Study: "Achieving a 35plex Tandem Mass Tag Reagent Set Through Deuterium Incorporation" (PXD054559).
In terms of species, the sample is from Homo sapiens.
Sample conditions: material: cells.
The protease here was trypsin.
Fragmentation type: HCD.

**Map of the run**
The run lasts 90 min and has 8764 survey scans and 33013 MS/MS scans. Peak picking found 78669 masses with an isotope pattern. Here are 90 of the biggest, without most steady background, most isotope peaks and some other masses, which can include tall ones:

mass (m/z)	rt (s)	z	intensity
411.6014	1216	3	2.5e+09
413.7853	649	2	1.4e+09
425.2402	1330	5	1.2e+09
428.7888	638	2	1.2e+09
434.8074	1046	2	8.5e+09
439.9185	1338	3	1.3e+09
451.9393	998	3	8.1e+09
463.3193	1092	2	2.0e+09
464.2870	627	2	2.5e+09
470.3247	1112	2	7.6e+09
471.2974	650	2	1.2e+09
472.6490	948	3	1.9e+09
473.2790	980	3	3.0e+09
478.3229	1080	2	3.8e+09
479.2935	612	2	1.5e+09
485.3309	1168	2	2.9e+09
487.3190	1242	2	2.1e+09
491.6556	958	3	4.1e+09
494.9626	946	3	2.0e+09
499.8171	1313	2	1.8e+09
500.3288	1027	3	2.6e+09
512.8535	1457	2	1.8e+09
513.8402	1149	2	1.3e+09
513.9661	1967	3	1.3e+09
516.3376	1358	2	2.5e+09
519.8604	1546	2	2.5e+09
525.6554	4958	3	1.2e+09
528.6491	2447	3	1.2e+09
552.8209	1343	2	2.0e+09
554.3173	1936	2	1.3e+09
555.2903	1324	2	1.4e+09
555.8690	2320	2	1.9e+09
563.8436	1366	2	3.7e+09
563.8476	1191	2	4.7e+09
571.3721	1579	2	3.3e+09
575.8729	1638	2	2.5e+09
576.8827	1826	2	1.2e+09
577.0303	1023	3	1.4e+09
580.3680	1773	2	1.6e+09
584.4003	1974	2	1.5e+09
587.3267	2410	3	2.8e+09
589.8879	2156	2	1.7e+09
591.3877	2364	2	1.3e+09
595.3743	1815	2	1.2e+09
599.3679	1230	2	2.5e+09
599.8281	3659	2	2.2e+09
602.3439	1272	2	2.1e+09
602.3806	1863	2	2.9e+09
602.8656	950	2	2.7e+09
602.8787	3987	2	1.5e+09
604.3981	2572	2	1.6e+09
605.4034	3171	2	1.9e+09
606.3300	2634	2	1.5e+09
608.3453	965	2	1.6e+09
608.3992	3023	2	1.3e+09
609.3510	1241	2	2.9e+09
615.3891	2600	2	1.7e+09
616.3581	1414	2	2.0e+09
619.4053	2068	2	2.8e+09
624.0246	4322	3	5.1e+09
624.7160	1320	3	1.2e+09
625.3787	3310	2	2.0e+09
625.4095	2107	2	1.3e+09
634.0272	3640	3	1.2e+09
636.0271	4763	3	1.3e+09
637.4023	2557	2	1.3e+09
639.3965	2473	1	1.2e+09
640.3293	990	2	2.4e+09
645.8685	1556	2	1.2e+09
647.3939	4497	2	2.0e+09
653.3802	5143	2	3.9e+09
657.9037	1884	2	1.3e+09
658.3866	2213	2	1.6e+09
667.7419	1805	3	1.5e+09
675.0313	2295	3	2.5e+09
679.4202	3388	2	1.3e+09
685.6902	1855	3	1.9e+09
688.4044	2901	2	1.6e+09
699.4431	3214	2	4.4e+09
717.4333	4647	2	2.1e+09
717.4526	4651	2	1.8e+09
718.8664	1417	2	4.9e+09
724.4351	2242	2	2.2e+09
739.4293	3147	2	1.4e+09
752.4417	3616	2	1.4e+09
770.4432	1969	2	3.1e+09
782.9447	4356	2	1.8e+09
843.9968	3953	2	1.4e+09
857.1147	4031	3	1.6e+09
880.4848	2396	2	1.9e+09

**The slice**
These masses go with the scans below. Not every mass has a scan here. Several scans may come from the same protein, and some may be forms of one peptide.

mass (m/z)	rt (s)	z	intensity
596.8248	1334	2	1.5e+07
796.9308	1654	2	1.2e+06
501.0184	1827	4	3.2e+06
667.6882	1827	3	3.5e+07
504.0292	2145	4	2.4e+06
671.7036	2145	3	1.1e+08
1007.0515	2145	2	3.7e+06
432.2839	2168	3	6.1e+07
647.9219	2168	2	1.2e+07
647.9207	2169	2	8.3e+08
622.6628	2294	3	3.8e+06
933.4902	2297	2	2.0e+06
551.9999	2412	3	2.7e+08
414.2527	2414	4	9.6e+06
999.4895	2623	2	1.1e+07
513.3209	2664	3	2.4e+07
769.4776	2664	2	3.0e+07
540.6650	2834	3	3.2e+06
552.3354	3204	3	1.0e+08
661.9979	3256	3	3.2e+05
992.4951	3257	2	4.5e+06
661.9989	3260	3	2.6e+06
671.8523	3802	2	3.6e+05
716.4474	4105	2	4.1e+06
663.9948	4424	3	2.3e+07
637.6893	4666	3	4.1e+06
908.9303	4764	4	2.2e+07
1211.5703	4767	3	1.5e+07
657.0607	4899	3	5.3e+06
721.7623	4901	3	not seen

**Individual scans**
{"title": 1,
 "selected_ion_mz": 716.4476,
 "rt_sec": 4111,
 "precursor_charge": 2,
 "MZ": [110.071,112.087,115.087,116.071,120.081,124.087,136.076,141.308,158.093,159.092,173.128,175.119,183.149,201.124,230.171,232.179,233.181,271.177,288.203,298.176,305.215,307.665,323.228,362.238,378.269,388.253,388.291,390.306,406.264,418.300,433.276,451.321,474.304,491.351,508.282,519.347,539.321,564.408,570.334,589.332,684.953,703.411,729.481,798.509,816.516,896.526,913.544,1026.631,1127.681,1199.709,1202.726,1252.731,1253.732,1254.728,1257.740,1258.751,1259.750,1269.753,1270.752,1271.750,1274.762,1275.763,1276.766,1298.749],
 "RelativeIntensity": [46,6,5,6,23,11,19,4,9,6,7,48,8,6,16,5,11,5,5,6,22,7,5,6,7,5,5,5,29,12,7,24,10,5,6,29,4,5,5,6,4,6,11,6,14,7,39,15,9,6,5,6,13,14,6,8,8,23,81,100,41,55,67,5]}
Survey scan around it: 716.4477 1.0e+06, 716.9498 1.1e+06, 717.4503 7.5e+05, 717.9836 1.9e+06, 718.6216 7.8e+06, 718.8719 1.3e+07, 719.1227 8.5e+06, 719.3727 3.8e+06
Top candidate: (+304.21)-TLPISLQSIR
Certainty: confident
Other candidates: none close
From: Leucine-rich PPR motif-containing protein, mitochondrial (LRPPRC, P42704)
Marked peaks:
m/z 175.119: y1
m/z 288.203: y2
m/z 703.411: y6
m/z 913.544: y8
m/z 1026.631: y9
m/z 406.264: b1
m/z 519.347: b2
m/z 729.481: b4
m/z 816.516: b5
m/z 158.093: y1-NH3
m/z 271.177: y2-NH3
m/z 896.526: y8-NH3
m/z 798.509: b5-H2O
m/z 378.269: a1
m/z 491.351: a2
m/z 298.176: internal-PIS
m/z 539.321: internal-PISLQ
m/z 112.087: immonium R-NH3
m/z 305.215: whole tag

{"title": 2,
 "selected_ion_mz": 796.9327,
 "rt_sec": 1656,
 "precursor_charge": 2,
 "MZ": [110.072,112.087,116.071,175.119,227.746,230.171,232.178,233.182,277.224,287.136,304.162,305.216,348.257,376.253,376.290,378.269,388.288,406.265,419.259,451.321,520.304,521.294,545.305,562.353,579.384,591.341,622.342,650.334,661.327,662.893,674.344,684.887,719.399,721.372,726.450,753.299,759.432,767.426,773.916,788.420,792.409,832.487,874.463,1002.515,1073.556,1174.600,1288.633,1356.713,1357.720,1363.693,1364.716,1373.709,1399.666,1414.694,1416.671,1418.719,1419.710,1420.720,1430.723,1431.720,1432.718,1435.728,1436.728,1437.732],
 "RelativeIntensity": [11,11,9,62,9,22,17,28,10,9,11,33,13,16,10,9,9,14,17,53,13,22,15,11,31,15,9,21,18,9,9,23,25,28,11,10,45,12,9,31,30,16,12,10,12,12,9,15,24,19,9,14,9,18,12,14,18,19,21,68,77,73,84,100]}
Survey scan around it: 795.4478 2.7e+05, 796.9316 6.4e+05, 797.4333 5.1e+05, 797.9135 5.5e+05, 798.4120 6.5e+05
Top candidate: (+304.21)-NTAQLSEQLER
Certainty: confident
Other candidates: none close
From: Golgin-45 (BLZF1, Q9H2G9)
Marked peaks:
m/z 175.119: y1
m/z 304.162: y2
m/z 545.305: y4
m/z 674.344: y5
m/z 874.463: y7
m/z 1002.515: y8
m/z 1073.556: y9
m/z 1174.600: y10
m/z 419.259: b1
m/z 520.304: b2
m/z 591.341: b3
m/z 719.399: b4
m/z 832.487: b5
m/z 287.136: y2-NH3
m/z 788.420: prec-NH3++
m/z 112.087: immonium R-NH3
m/z 305.216: whole tag

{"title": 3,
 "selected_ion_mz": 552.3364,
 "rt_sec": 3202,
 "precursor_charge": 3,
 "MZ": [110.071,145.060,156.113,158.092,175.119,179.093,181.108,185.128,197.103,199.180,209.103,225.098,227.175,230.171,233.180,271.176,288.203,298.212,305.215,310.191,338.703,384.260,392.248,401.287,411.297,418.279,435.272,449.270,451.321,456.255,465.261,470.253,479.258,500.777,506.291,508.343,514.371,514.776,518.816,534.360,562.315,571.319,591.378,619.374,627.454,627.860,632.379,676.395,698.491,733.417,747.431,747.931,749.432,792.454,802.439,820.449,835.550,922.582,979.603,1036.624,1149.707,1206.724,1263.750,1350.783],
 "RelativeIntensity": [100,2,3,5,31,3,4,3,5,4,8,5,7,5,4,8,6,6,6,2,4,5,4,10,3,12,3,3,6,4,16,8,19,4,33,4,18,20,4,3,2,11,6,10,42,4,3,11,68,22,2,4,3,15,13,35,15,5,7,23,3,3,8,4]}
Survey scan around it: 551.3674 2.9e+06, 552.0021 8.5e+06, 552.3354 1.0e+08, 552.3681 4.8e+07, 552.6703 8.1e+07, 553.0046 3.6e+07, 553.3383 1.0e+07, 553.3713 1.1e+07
Top candidate: (+304.21)-SGGLGGSHALLLLR
Certainty: confident
Other candidates: none close
From: Leucine-rich PPR motif-containing protein, mitochondrial (LRPPRC, P42704)
Marked peaks:
m/z 175.119: y1
m/z 288.203: y2
m/z 401.287: y3
m/z 514.371: y4
m/z 627.454: y5
m/z 698.491: y6
m/z 835.550: y7
m/z 418.279: y7++
m/z 922.582: y8
m/z 979.603: y9
m/z 1036.624: y10
m/z 518.816: y10++
m/z 1149.707: y11
m/z 1206.724: y12
m/z 1263.750: y13
m/z 632.379: y13++
m/z 392.248: b1
m/z 449.270: b2
m/z 506.291: b3
m/z 619.374: b4
m/z 676.395: b5
m/z 733.417: b6
m/z 820.449: b7
m/z 479.258: b8++
m/z 514.776: b9++
m/z 571.319: b10++
m/z 627.860: b11++
m/z 158.092: y1-NH3
m/z 271.176: y2-NH3
m/z 384.260: y3-NH3
m/z 802.439: b7-H2O
m/z 470.253: b8-H2O++
m/z 562.315: b10-H2O++
m/z 591.378: a4
m/z 792.454: a7
m/z 145.060: internal-GS
m/z 181.108: internal-HA-CO
m/z 185.128: internal-AL
m/z 197.103: internal-SH-CO
m/z 199.180: internal-LL-CO
m/z 209.103: internal-HA
m/z 225.098: internal-SH
m/z 227.175: internal-LL
m/z 298.212: internal-ALL
m/z 411.297: internal-ALLL
m/z 435.272: internal-HALL
m/z 110.071: immonium H
m/z 305.215: whole tag

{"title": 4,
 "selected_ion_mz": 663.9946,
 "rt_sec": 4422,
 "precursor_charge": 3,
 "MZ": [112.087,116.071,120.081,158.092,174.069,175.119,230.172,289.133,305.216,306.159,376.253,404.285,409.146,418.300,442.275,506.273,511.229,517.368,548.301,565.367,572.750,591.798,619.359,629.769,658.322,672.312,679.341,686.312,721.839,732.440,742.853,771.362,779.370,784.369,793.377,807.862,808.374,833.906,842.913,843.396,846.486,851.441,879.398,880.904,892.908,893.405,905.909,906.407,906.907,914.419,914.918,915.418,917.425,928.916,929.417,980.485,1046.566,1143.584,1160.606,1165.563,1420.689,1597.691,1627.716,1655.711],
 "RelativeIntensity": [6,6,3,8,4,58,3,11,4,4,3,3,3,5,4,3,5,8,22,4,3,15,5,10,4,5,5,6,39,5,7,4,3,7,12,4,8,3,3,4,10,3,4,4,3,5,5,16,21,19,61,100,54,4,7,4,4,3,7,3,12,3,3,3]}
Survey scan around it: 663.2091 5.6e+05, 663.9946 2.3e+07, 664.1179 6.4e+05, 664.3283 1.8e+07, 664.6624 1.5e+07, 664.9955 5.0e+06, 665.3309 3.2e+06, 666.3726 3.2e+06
Top candidate: (+304.21)-AGDMENAENILTVMR with a sodium ion in place of a proton (+21.982 Da); the site is not settled
Certainty: fairly confident
Other candidates: none close
From: Leucine-rich PPR motif-containing protein, mitochondrial (LRPPRC, P42704)
Marked peaks:
m/z 175.119: y1
m/z 306.159: y2
m/z 506.273: y4
m/z 619.359: y5
m/z 732.440: y6
m/z 846.486: y7
m/z 1046.566: y9
m/z 1160.606: y10
m/z 721.839: y12++
m/z 807.862: y14++
m/z 376.253: b1
m/z 548.301: b3
m/z 679.341: b4
m/z 158.092: y1-NH3
m/z 289.133: y2-NH3
m/z 1143.584: y10-NH3
m/z 1597.691: y14-NH3
m/z 658.322: prec-NH3+++
m/z 112.087: immonium R-NH3
m/z 305.216: whole tag

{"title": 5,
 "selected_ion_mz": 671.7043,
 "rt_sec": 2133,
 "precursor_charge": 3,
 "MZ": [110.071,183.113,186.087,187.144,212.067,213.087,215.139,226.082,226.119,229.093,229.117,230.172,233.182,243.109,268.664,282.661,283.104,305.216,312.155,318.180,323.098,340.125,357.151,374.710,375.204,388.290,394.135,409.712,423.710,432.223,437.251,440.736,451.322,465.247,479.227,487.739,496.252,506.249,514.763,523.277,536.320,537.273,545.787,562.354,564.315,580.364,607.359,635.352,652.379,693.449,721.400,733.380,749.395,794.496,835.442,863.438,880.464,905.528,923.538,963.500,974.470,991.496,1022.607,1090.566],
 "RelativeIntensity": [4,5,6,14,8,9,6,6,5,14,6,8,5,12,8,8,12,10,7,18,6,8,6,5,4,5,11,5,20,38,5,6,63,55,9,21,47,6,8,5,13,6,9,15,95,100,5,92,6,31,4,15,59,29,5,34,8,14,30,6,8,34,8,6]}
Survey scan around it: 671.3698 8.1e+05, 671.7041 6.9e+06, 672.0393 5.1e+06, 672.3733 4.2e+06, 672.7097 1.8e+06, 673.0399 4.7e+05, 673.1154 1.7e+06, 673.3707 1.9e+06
Top candidate: (+304.21)-C(+57.02)VANNQVETLEK(+304.21)
Certainty: confident
Other candidates: none close
From: Leucine-rich PPR motif-containing protein, mitochondrial (LRPPRC, P42704)
Marked peaks:
m/z 451.322: y1
m/z 580.364: y2
m/z 693.449: y3
m/z 794.496: y4
m/z 923.538: y5
m/z 1022.607: y6
m/z 465.247: b1
m/z 564.315: b2
m/z 635.352: b3
m/z 749.395: b4
m/z 863.438: b5
m/z 991.496: b6
m/z 1090.566: b7
m/z 562.354: y2-H2O
m/z 905.528: y5-H2O
m/z 974.470: b6-NH3
m/z 437.251: a1
m/z 536.320: a2
m/z 607.359: a3
m/z 721.400: a4
m/z 835.442: a5
m/z 963.500: a6
m/z 186.087: internal-AN
m/z 187.144: internal-TL-CO
m/z 215.139: internal-TL
m/z 229.093: internal-NN
m/z 229.117: internal-VE
m/z 243.109: internal-NQ
m/z 357.151: internal-NNQ
m/z 305.216: whole tag

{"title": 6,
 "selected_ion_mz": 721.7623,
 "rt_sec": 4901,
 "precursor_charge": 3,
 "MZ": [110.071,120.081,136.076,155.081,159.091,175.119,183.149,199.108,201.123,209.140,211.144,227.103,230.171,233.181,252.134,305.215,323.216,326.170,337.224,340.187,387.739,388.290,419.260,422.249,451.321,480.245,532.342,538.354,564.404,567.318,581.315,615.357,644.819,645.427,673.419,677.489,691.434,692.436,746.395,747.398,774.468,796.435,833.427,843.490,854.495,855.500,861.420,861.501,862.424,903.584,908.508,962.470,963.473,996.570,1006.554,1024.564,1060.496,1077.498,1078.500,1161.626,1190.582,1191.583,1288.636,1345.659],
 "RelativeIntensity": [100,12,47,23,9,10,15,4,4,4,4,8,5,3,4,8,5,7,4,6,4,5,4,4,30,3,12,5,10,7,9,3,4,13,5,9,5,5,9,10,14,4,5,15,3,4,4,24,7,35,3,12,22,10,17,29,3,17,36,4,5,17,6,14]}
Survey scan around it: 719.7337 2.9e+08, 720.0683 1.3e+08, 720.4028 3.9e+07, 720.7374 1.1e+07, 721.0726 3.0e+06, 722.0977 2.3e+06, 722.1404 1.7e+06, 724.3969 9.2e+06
Top candidate: (+304.21)-NLLESYHVPELIK(+304.21)
Certainty: confident
Other candidates: none close
From: Leucine-rich PPR motif-containing protein, mitochondrial (LRPPRC, P42704)
Marked peaks:
m/z 451.321: y1
m/z 564.404: y2
m/z 677.489: y3
m/z 903.584: y5
m/z 419.260: b1
m/z 532.342: b2
m/z 645.427: b3
m/z 774.468: b4
m/z 861.501: b5
m/z 1024.564: b6
m/z 1161.626: b7
m/z 581.315: b7++
m/z 843.490: b5-H2O
m/z 1006.554: b6-H2O
m/z 996.570: a6
m/z 199.108: internal-PE-CO
m/z 227.103: internal-PE
m/z 326.170: internal-VPE
m/z 340.187: internal-PEL
m/z 110.071: immonium H
m/z 136.076: immonium Y
m/z 305.215: whole tag

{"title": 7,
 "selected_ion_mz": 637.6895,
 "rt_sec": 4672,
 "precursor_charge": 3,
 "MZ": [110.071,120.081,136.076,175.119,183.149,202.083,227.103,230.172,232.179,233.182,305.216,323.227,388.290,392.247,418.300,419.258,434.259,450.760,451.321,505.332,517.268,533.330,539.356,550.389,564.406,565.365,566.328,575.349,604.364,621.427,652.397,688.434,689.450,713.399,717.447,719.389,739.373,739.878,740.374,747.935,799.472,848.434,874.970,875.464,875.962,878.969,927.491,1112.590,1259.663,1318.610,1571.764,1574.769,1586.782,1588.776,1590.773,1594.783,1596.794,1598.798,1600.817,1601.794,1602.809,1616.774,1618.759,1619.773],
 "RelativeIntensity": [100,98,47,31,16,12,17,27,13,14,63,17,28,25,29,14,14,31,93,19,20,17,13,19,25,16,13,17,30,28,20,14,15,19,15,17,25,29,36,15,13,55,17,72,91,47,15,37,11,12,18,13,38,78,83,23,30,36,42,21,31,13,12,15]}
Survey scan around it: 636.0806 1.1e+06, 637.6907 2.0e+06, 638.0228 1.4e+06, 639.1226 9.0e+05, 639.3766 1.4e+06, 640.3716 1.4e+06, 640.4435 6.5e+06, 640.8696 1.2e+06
Top candidate: (+304.21)-SLFFPDEAINK(+304.21) with a sodium ion in place of a proton (+21.982 Da) (unlocalised)
Certainty: fairly confident
Other candidates: none close
From: Glutamate--cysteine ligase catalytic subunit (GCLC, P48506)
Marked peaks:
m/z 451.321: y1
m/z 565.365: y2
m/z 450.760: y5++
m/z 1112.590: y7
m/z 1259.663: y8
m/z 392.247: b1
m/z 505.332: b2
m/z 652.397: b3
m/z 799.472: b4
m/z 120.081: immonium F
m/z 305.216: whole tag

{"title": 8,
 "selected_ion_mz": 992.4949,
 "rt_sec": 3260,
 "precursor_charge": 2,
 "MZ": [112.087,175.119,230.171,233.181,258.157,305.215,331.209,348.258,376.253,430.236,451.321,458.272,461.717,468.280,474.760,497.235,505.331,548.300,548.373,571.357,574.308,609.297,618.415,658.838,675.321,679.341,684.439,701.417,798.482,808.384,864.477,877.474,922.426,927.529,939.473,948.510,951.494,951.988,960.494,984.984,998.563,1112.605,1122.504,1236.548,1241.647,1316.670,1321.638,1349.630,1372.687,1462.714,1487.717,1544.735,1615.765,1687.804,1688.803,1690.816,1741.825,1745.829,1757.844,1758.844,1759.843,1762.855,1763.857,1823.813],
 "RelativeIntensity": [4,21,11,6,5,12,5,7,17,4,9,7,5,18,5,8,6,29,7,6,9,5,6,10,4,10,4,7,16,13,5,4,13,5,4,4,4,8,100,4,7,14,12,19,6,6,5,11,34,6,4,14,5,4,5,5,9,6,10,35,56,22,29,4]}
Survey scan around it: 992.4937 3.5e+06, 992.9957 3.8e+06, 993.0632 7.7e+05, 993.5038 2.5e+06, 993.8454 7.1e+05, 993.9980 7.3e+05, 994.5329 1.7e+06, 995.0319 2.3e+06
Compared with scan 4, the neutral mass is about 5.99 Da lighter. Shared peaks include scan 4's b1, b3, b4 and y1.
Top candidate: (+304.21)-AGDMENAENILTVM(+15.99)R
Certainty: confident
Other candidates: none close
From: Leucine-rich PPR motif-containing protein, mitochondrial (LRPPRC, P42704)
Marked peaks:
m/z 175.119: y1
m/z 376.253: b1
m/z 548.300: b3
m/z 679.341: b4
m/z 808.384: b5
m/z 922.426: b6
m/z 1122.504: b8
m/z 1236.548: b9
m/z 1349.630: b10
m/z 1462.714: b11
m/z 258.157: y2-CH4SO
m/z 458.272: y4-CH4SO
m/z 571.357: y5-CH4SO
m/z 684.439: y6-CH4SO
m/z 798.482: y7-CH4SO
m/z 927.529: y8-CH4SO
m/z 998.563: y9-CH4SO
m/z 1112.605: y10-CH4SO
m/z 1241.647: y11-CH4SO
m/z 1372.687: y12-CH4SO
m/z 1487.717: y13-CH4SO
m/z 1544.735: y14-CH4SO
m/z 348.258: a1
m/z 1321.638: a10
m/z 960.494: prec-CH4SO++
m/z 112.087: immonium R-NH3
m/z 305.215: whole tag

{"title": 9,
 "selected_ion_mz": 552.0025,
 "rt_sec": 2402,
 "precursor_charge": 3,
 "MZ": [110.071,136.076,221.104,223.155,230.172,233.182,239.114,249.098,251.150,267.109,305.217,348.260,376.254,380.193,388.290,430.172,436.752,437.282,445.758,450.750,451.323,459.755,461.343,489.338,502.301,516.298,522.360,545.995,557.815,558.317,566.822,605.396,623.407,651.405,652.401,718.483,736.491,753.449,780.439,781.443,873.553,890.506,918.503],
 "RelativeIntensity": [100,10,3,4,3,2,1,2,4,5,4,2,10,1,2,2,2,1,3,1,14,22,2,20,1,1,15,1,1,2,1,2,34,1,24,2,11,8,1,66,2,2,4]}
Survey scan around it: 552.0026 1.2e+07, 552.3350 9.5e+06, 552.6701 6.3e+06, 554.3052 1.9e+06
Top candidate: (+304.21)-ALYEHLTAK(+304.21)
Certainty: confident
Other candidates: none close
From: Leucine-rich PPR motif-containing protein, mitochondrial (LRPPRC, P42704)
Marked peaks:
m/z 451.323: y1
m/z 522.360: y2
m/z 623.407: y3
m/z 736.491: y4
m/z 873.553: y5
m/z 437.282: y5++
m/z 376.254: b1
m/z 489.338: b2
m/z 652.401: b3
m/z 781.443: b4
m/z 918.503: b5
m/z 459.755: b5++
m/z 516.298: b6++
m/z 566.822: b7++
m/z 605.396: y3-H2O
m/z 718.483: y4-H2O
m/z 450.750: b5-H2O++
m/z 557.815: b7-H2O++
m/z 348.260: a1
m/z 461.343: a2
m/z 753.449: a4
m/z 890.506: a5
m/z 545.995: prec-H2O+++
m/z 223.155: internal-HL-CO
m/z 239.114: internal-EH-CO
m/z 249.098: internal-EH-H2O
m/z 251.150: internal-HL
m/z 267.109: internal-EH
m/z 380.193: internal-EHL
m/z 430.172: internal-YEH
m/z 110.071: immonium H
m/z 136.076: immonium Y
m/z 305.217: whole tag
m/z 558.317: b7-H2O++ 13C

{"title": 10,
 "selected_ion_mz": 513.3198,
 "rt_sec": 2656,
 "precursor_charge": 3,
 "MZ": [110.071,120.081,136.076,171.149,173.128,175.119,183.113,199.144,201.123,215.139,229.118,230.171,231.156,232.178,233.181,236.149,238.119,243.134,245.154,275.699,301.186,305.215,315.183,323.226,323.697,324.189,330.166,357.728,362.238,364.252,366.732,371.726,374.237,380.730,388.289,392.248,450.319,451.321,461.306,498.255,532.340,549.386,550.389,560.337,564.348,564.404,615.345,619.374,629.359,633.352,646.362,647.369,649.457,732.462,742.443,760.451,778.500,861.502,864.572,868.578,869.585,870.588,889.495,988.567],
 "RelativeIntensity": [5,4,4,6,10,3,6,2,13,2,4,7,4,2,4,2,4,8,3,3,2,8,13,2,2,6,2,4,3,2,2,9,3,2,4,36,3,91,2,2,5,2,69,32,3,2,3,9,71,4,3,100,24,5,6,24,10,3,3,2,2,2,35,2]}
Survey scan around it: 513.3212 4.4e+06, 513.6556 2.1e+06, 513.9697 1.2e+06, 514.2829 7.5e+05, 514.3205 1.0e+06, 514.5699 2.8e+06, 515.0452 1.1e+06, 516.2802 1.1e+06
Top candidate: (+304.21)-SPASIEVVK(+304.21)
Certainty: confident
Other candidates: none close
From: Guanine nucleotide-binding protein-like 3 (GNL3, Q9BVP2)
Marked peaks:
m/z 451.321: y1
m/z 550.389: y2
m/z 275.699: y2++
m/z 649.457: y3
m/z 778.500: y4
m/z 392.248: b1
m/z 560.337: b3
m/z 647.369: b4
m/z 760.451: b5
m/z 889.495: b6
m/z 988.567: b7
m/z 629.359: b4-H2O
m/z 742.443: b5-H2O
m/z 364.252: a1
m/z 461.306: a2
m/z 532.340: a3
m/z 619.374: a4
m/z 732.462: a5
m/z 861.502: a6
m/z 171.149: internal-VV-CO
m/z 173.128: internal-SI-CO
m/z 183.113: internal-SI-H2O
m/z 199.144: internal-VV
m/z 201.123: internal-SI
m/z 215.139: internal-IE-CO
m/z 229.118: internal-EV
m/z 243.134: internal-IE
m/z 330.166: internal-SIE
m/z 498.255: internal-PASIE
m/z 305.215: whole tag

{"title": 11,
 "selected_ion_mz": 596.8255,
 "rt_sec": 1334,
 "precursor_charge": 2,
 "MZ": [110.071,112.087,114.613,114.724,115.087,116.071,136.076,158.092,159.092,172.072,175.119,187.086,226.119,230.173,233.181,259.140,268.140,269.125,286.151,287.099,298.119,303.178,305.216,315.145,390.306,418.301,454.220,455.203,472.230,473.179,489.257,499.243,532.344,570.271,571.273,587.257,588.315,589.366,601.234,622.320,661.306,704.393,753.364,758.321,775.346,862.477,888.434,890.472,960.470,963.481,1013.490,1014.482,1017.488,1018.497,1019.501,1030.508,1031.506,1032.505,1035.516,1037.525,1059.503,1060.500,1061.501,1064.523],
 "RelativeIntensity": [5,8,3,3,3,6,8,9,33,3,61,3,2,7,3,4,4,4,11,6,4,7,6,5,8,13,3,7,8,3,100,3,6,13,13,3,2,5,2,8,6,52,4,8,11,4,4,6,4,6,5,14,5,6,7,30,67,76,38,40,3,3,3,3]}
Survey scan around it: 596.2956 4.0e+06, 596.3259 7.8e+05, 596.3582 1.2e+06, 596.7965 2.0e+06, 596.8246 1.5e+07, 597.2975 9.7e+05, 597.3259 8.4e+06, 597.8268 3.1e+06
Top candidate: (+304.21)-INGDWQR
Certainty: confident
Other candidates: none close
From: Leucine-rich PPR motif-containing protein, mitochondrial (LRPPRC, P42704)
Marked peaks:
m/z 175.119: y1
m/z 303.178: y2
m/z 489.257: y3
m/z 661.306: y5
m/z 775.346: y6
m/z 418.301: b1
m/z 532.344: b2
m/z 589.366: b3
m/z 704.393: b4
m/z 890.472: b5
m/z 158.092: y1-NH3
m/z 286.151: y2-NH3
m/z 472.230: y3-NH3
m/z 587.257: y4-NH3
m/z 758.321: y6-NH3
m/z 390.306: a1
m/z 862.477: a5
m/z 588.315: prec-NH3++
m/z 172.072: internal-NG
m/z 287.099: internal-NGD
m/z 315.145: internal-WQ
m/z 473.179: internal-NGDW
m/z 112.087: immonium R-NH3
m/z 159.092: immonium W
m/z 305.216: whole tag

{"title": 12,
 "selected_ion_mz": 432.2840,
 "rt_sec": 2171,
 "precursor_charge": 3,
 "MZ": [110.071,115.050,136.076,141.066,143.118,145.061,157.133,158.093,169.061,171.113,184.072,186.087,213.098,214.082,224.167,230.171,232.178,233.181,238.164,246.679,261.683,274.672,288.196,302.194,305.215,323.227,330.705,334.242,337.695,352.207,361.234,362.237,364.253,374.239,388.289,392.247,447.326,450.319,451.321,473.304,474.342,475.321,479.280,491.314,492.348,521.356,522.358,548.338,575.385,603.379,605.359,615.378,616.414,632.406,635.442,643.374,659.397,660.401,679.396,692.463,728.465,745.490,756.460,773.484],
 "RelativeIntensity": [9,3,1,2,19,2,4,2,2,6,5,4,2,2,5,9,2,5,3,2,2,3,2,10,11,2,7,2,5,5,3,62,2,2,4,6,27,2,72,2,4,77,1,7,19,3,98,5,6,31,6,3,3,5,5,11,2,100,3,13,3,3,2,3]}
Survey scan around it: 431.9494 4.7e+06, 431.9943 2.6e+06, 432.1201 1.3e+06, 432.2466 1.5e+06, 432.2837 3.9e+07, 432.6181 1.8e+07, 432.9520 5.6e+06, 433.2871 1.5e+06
Top candidate: (+304.21)-GIQGLAK(+304.21)
Certainty: confident
Other candidates: none close
From: Flap endonuclease 1 (FEN1, P39748)
Marked peaks:
m/z 451.321: y1
m/z 522.358: y2
m/z 261.683: y2++
m/z 635.442: y3
m/z 692.463: y4
m/z 362.237: b1
m/z 475.321: b2
m/z 603.379: b3
m/z 660.401: b4
m/z 773.484: b5
m/z 643.374: b4-NH3
m/z 756.460: b5-NH3
m/z 334.242: a1
m/z 447.326: a2
m/z 575.385: a3
m/z 632.406: a4
m/z 745.490: a5
m/z 143.118: internal-GL-CO
m/z 158.093: internal-QG-CO
m/z 171.113: internal-GL
m/z 186.087: internal-QG
m/z 305.215: whole tag

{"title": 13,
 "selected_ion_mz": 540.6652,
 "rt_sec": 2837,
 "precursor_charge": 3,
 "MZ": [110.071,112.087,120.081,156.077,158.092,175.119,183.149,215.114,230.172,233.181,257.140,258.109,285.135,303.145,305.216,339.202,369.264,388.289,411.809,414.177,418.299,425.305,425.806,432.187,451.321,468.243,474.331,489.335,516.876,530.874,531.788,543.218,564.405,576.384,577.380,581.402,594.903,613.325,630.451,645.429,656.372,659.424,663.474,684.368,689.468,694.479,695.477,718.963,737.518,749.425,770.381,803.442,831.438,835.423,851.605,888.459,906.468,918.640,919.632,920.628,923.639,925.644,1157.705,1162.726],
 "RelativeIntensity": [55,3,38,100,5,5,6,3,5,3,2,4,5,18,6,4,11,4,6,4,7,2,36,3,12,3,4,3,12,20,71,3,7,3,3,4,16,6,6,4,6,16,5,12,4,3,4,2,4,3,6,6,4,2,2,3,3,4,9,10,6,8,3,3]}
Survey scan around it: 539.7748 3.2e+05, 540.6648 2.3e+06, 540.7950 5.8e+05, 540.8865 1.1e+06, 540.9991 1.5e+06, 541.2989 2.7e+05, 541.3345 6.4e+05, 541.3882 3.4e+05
Top candidate: (+304.21)-K(+304.21)LPIQEFH
Certainty: confident
Other candidates: none close
From: Flap endonuclease 1 (FEN1, P39748)
Marked peaks:
m/z 156.077: y1
m/z 303.145: y2
m/z 432.187: y3
m/z 770.381: y6
m/z 737.518: b1
m/z 369.264: b1++
m/z 425.806: b2++
m/z 474.331: b3++
m/z 530.874: b4++
m/z 594.903: b5++
m/z 659.424: b6++
m/z 285.135: y2-H2O
m/z 414.177: y3-H2O
m/z 543.218: y4-NH3
m/z 258.109: internal-QE
m/z 339.202: internal-PIQ
m/z 468.243: internal-PIQE
m/z 110.071: immonium H
m/z 120.081: immonium F
m/z 305.216: whole tag

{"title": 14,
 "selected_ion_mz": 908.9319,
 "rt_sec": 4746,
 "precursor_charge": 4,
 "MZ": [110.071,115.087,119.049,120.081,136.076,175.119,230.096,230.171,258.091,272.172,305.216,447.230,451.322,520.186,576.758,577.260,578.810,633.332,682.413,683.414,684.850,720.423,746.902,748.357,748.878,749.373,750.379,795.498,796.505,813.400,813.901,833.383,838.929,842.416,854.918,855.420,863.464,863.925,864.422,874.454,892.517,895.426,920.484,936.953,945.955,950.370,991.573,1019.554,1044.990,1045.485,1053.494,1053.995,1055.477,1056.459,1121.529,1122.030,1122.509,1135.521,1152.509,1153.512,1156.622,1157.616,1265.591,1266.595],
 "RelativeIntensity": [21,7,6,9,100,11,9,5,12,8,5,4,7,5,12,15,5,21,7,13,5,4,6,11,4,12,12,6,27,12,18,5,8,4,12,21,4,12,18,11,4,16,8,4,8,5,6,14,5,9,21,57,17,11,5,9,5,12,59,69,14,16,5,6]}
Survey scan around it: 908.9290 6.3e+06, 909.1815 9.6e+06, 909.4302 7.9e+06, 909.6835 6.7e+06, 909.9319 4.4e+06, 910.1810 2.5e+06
Top candidate: (+304.21)-GMQELGVHPDQETYTDYVIPC(+57.02)FDSVNSAR
Certainty: confident
Other candidates: none close
From: Leucine-rich PPR motif-containing protein, mitochondrial (LRPPRC, P42704)
Marked peaks:
m/z 175.119: y1
m/z 447.230: y4
m/z 633.332: y6
m/z 748.357: y7
m/z 895.426: y8
m/z 1152.509: y10
m/z 576.758: y10++
m/z 1265.591: y11
m/z 750.379: b4
m/z 863.464: b5
m/z 920.484: b6
m/z 1019.554: b7
m/z 1156.622: b8
m/z 578.810: b8++
m/z 684.850: b10++
m/z 748.878: b11++
m/z 813.400: b12++
m/z 863.925: b13++
m/z 1053.494: b16++
m/z 854.918: b13-H2O++
m/z 855.420: b13-NH3++
m/z 1044.990: b16-NH3++
m/z 230.096: internal-PC(+57.02)-CO
m/z 258.091: internal-PC(+57.02)
m/z 520.186: internal-PC(+57.02)FD
m/z 110.071: immonium H
m/z 120.081: immonium F
m/z 136.076: immonium Y
m/z 305.216: whole tag
m/z 577.260: y10++ 13C
m/z 813.901: b12++ 13C
m/z 864.422: b13++ 13C
m/z 1045.485: b16-NH3++ 13C
m/z 1153.512: y10 13C
m/z 1157.616: b8 13C
m/z 1266.595: y11 13C

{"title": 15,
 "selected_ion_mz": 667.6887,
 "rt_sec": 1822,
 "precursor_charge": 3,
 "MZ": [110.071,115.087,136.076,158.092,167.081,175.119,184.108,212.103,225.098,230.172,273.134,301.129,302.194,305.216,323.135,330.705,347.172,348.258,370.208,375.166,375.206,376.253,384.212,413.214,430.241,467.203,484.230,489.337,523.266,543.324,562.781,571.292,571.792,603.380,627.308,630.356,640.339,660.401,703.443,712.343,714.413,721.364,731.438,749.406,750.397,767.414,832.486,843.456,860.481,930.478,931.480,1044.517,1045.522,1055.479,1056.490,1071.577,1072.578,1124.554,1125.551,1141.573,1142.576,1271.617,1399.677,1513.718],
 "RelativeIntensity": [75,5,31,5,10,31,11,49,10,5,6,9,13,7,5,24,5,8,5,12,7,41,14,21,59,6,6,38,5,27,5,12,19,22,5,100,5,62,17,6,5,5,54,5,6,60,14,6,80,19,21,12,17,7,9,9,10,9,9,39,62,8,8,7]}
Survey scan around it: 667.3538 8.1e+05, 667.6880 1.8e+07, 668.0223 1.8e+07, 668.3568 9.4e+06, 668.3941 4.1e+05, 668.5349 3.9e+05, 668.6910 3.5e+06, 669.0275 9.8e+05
Top candidate: (+304.21)-ALNGAEPNYHSLPSAR
Certainty: confident
Other candidates: none close
From: Ragulator complex protein LAMTOR1 (LAMTOR1, Q6IAA8)
Marked peaks:
m/z 175.119: y1
m/z 430.241: y4
m/z 543.324: y5
m/z 630.356: y6
m/z 767.414: y7
m/z 384.212: y7++
m/z 930.478: y8
m/z 1044.517: y9
m/z 1141.573: y10
m/z 571.292: y10++
m/z 376.253: b1
m/z 489.337: b2
m/z 603.380: b3
m/z 660.401: b4
m/z 731.438: b5
m/z 860.481: b6
m/z 1071.577: b8
m/z 158.092: y1-NH3
m/z 413.214: y4-NH3
m/z 749.406: y7-H2O
m/z 750.397: y7-NH3
m/z 375.206: y7-H2O++
m/z 1124.554: y10-NH3
m/z 562.781: y10-NH3++
m/z 714.413: b5-NH3
m/z 843.456: b6-NH3
m/z 348.258: a1
m/z 703.443: a5
m/z 832.486: a6
m/z 184.108: internal-PN-CO
m/z 212.103: internal-PN
m/z 225.098: internal-HS
m/z 273.134: internal-YH-CO
m/z 301.129: internal-YH
m/z 375.166: internal-PNY
m/z 712.343: internal-PNYHSL
m/z 110.071: immonium H
m/z 136.076: immonium Y
m/z 305.216: whole tag
m/z 931.480: y8 13C
m/z 1072.578: b8 13C
m/z 1125.551: y10-NH3 13C

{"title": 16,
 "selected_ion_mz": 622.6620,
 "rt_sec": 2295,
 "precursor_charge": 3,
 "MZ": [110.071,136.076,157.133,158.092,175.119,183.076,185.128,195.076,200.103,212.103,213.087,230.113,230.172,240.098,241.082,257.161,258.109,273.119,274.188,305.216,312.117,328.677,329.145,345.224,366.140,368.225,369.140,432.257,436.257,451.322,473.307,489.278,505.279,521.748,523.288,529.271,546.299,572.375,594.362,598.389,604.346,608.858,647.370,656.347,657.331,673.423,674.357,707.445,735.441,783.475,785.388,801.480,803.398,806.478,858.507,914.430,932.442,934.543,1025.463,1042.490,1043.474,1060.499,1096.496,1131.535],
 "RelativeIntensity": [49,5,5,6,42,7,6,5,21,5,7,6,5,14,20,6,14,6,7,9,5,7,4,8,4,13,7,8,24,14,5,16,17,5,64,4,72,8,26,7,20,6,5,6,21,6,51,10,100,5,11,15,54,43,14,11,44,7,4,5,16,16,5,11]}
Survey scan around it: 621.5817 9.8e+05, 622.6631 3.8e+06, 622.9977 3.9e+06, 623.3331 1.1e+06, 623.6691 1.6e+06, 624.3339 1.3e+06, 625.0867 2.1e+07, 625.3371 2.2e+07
Top candidate: (+304.21)-MSVLAQEEQGGSAVR
Certainty: confident
Other candidates: none close
From: Negative elongation factor C/D (NELFCD, Q8IXH7)
Marked peaks:
m/z 175.119: y1
m/z 274.188: y2
m/z 345.224: y3
m/z 432.257: y4
m/z 489.278: y5
m/z 546.299: y6
m/z 674.357: y7
m/z 803.398: y8
m/z 932.442: y9
m/z 1060.499: y10
m/z 1131.535: y11
m/z 436.257: b1
m/z 523.288: b2
m/z 735.441: b4
m/z 806.478: b5
m/z 934.543: b6
m/z 158.092: y1-NH3
m/z 257.161: y2-NH3
m/z 529.271: y6-NH3
m/z 656.347: y7-H2O
m/z 657.331: y7-NH3
m/z 328.677: y7-H2O++
m/z 785.388: y8-H2O
m/z 914.430: y9-H2O
m/z 1042.490: y10-H2O
m/z 1043.474: y10-NH3
m/z 521.748: y10-H2O++
m/z 505.279: b2-H2O
m/z 604.346: b3-H2O
m/z 594.362: a3
m/z 707.445: a4
m/z 157.133: internal-LA-CO
m/z 185.128: internal-LA
m/z 200.103: internal-AQ
m/z 230.113: internal-QE-CO
m/z 240.098: internal-QE-H2O
m/z 258.109: internal-QE
m/z 273.119: internal-GGSA
m/z 329.145: internal-AQE
m/z 305.216: whole tag

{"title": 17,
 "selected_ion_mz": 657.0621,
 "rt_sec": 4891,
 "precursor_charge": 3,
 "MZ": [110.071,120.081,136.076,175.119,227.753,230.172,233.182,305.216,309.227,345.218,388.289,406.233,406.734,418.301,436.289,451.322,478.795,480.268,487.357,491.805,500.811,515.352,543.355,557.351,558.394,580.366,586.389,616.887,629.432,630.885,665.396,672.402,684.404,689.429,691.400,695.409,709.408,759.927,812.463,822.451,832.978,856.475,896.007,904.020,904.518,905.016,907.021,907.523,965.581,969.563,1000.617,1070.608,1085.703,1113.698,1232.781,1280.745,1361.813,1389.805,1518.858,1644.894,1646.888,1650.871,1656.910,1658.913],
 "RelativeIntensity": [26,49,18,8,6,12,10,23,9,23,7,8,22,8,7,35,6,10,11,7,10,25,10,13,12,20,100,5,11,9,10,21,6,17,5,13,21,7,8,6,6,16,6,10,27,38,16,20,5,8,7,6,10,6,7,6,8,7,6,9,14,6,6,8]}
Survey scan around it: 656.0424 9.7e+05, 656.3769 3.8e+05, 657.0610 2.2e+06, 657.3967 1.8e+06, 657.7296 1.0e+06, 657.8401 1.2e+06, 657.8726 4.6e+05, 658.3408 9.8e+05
Top candidate: (+304.21)-IRDPLTLFEEK(+304.21)
Certainty: confident
Other candidates: none close
From: Glutamate--cysteine ligase catalytic subunit (GCLC, P48506)
Marked peaks:
m/z 451.322: y1
m/z 580.366: y2
m/z 709.408: y3
m/z 856.475: y4
m/z 969.563: y5
m/z 1070.608: y6
m/z 1280.745: y8
m/z 418.301: b1
m/z 689.429: b3
m/z 345.218: b3++
m/z 1000.617: b6
m/z 500.811: b6++
m/z 1113.698: b7
m/z 557.351: b7++
m/z 630.885: b8++
m/z 1389.805: b9
m/z 695.409: b9++
m/z 1518.858: b10
m/z 759.927: b10++
m/z 691.400: y3-H2O
m/z 672.402: b3-NH3
m/z 491.805: b6-H2O++
m/z 1085.703: a7
m/z 1361.813: a9
m/z 120.081: immonium F
m/z 305.216: whole tag

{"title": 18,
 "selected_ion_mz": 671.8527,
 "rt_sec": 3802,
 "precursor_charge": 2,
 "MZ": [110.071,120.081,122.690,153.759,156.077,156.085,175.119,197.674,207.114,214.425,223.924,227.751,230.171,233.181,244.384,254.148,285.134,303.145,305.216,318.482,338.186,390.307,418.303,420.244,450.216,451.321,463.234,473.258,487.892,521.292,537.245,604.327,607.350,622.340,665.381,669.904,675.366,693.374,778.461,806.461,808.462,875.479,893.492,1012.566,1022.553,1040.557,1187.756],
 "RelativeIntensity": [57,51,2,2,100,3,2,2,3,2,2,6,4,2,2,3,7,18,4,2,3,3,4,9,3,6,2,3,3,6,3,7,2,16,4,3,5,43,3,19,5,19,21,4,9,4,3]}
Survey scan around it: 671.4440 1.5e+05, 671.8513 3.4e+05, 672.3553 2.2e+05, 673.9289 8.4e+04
Top candidate: (+304.21)-DTTALSFFH
Certainty: confident
Other candidates: none close
From: Leucine-rich PPR motif-containing protein, mitochondrial (LRPPRC, P42704)
Marked peaks:
m/z 156.077: y1
m/z 303.145: y2
m/z 450.216: y3
m/z 537.245: y4
m/z 420.244: b1
m/z 521.292: b2
m/z 622.340: b3
m/z 693.374: b4
m/z 806.461: b5
m/z 893.492: b6
m/z 1040.557: b7
m/z 285.134: y2-H2O
m/z 604.327: b3-H2O
m/z 675.366: b4-H2O
m/z 875.479: b6-H2O
m/z 1022.553: b7-H2O
m/z 665.381: a4
m/z 778.461: a5
m/z 1012.566: a7
m/z 110.071: immonium H
m/z 120.081: immonium F
m/z 305.216: whole tag

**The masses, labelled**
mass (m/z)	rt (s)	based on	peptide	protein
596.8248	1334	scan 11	(+304.21)-INGDWQR	LRPPRC
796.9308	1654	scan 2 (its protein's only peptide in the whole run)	(+304.21)-NTAQLSEQLER	BLZF1 (rests on one peptide)
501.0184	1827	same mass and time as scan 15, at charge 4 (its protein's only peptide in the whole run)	(+304.21)-ALNGAEPNYHSLPSAR	LAMTOR1 (rests on one peptide)
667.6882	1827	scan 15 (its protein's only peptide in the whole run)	(+304.21)-ALNGAEPNYHSLPSAR	LAMTOR1 (rests on one peptide)
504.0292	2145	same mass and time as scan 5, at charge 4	(+304.21)-C(+57.02)VANNQVETLEK(+304.21)	LRPPRC
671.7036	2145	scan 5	(+304.21)-C(+57.02)VANNQVETLEK(+304.21)	LRPPRC
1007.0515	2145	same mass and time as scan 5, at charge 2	(+304.21)-C(+57.02)VANNQVETLEK(+304.21)	LRPPRC
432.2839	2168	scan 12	(+304.21)-GIQGLAK(+304.21)	FEN1
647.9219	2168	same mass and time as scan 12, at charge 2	(+304.21)-GIQGLAK(+304.21)	FEN1
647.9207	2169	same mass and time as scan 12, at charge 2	(+304.21)-GIQGLAK(+304.21)	FEN1
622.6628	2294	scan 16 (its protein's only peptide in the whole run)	(+304.21)-MSVLAQEEQGGSAVR	NELFCD (rests on one peptide)
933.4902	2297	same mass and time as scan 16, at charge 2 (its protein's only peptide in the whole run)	(+304.21)-MSVLAQEEQGGSAVR	NELFCD (rests on one peptide)
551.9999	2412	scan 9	(+304.21)-ALYEHLTAK(+304.21)	LRPPRC
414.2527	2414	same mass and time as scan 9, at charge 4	(+304.21)-ALYEHLTAK(+304.21)	LRPPRC
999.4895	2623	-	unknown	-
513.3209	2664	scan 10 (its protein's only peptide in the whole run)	(+304.21)-SPASIEVVK(+304.21)	GNL3 (rests on one peptide)
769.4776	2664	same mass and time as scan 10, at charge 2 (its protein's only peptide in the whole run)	(+304.21)-SPASIEVVK(+304.21)	GNL3 (rests on one peptide)
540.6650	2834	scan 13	(+304.21)-K(+304.21)LPIQEFH	FEN1
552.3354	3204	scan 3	(+304.21)-SGGLGGSHALLLLR	LRPPRC
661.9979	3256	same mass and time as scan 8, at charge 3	(+304.21)-AGDMENAENILTVM(+15.99)R	LRPPRC
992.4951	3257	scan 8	(+304.21)-AGDMENAENILTVM(+15.99)R	LRPPRC
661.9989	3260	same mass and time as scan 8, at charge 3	(+304.21)-AGDMENAENILTVM(+15.99)R	LRPPRC
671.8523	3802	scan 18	(+304.21)-DTTALSFFH	LRPPRC
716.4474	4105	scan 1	(+304.21)-TLPISLQSIR	LRPPRC
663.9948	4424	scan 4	(+304.21)-AGDMENAENILTVMR + a sodium ion in place of a proton (+21.982 Da) (site open)	LRPPRC
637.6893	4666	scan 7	(+304.21)-SLFFPDEAINK(+304.21) + a sodium ion in place of a proton (+21.982 Da) (site open)	GCLC
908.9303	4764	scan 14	(+304.21)-GMQELGVHPDQETYTDYVIPC(+57.02)FDSVNSAR	LRPPRC
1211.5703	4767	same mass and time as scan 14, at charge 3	(+304.21)-GMQELGVHPDQETYTDYVIPC(+57.02)FDSVNSAR	LRPPRC
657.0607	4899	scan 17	(+304.21)-IRDPLTLFEEK(+304.21)	GCLC
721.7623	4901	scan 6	(+304.21)-NLLESYHVPELIK(+304.21)	LRPPRC

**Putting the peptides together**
- Scans 1, 3, 4, 5, 6, 8, 9, 11, 14 and 18: 9 peptides of Leucine-rich PPR motif-containing protein, mitochondrial (LRPPRC, P42704). These scans cover residues 115-128, 245-259, 464-492, 532-541, 628-640, 783-791, 930-941, 967-973 and 1339-1347 of its 1394 residues.
- Scans 7 and 17: 2 peptides of Glutamate--cysteine ligase catalytic subunit (GCLC, P48506). These scans cover residues 172-182 and 376-386 of its 637 residues.
- Scans 12 and 13: 2 peptides of Flap endonuclease 1 (FEN1, P39748). These scans cover residues 2-8 and 201-208 of its 380 residues.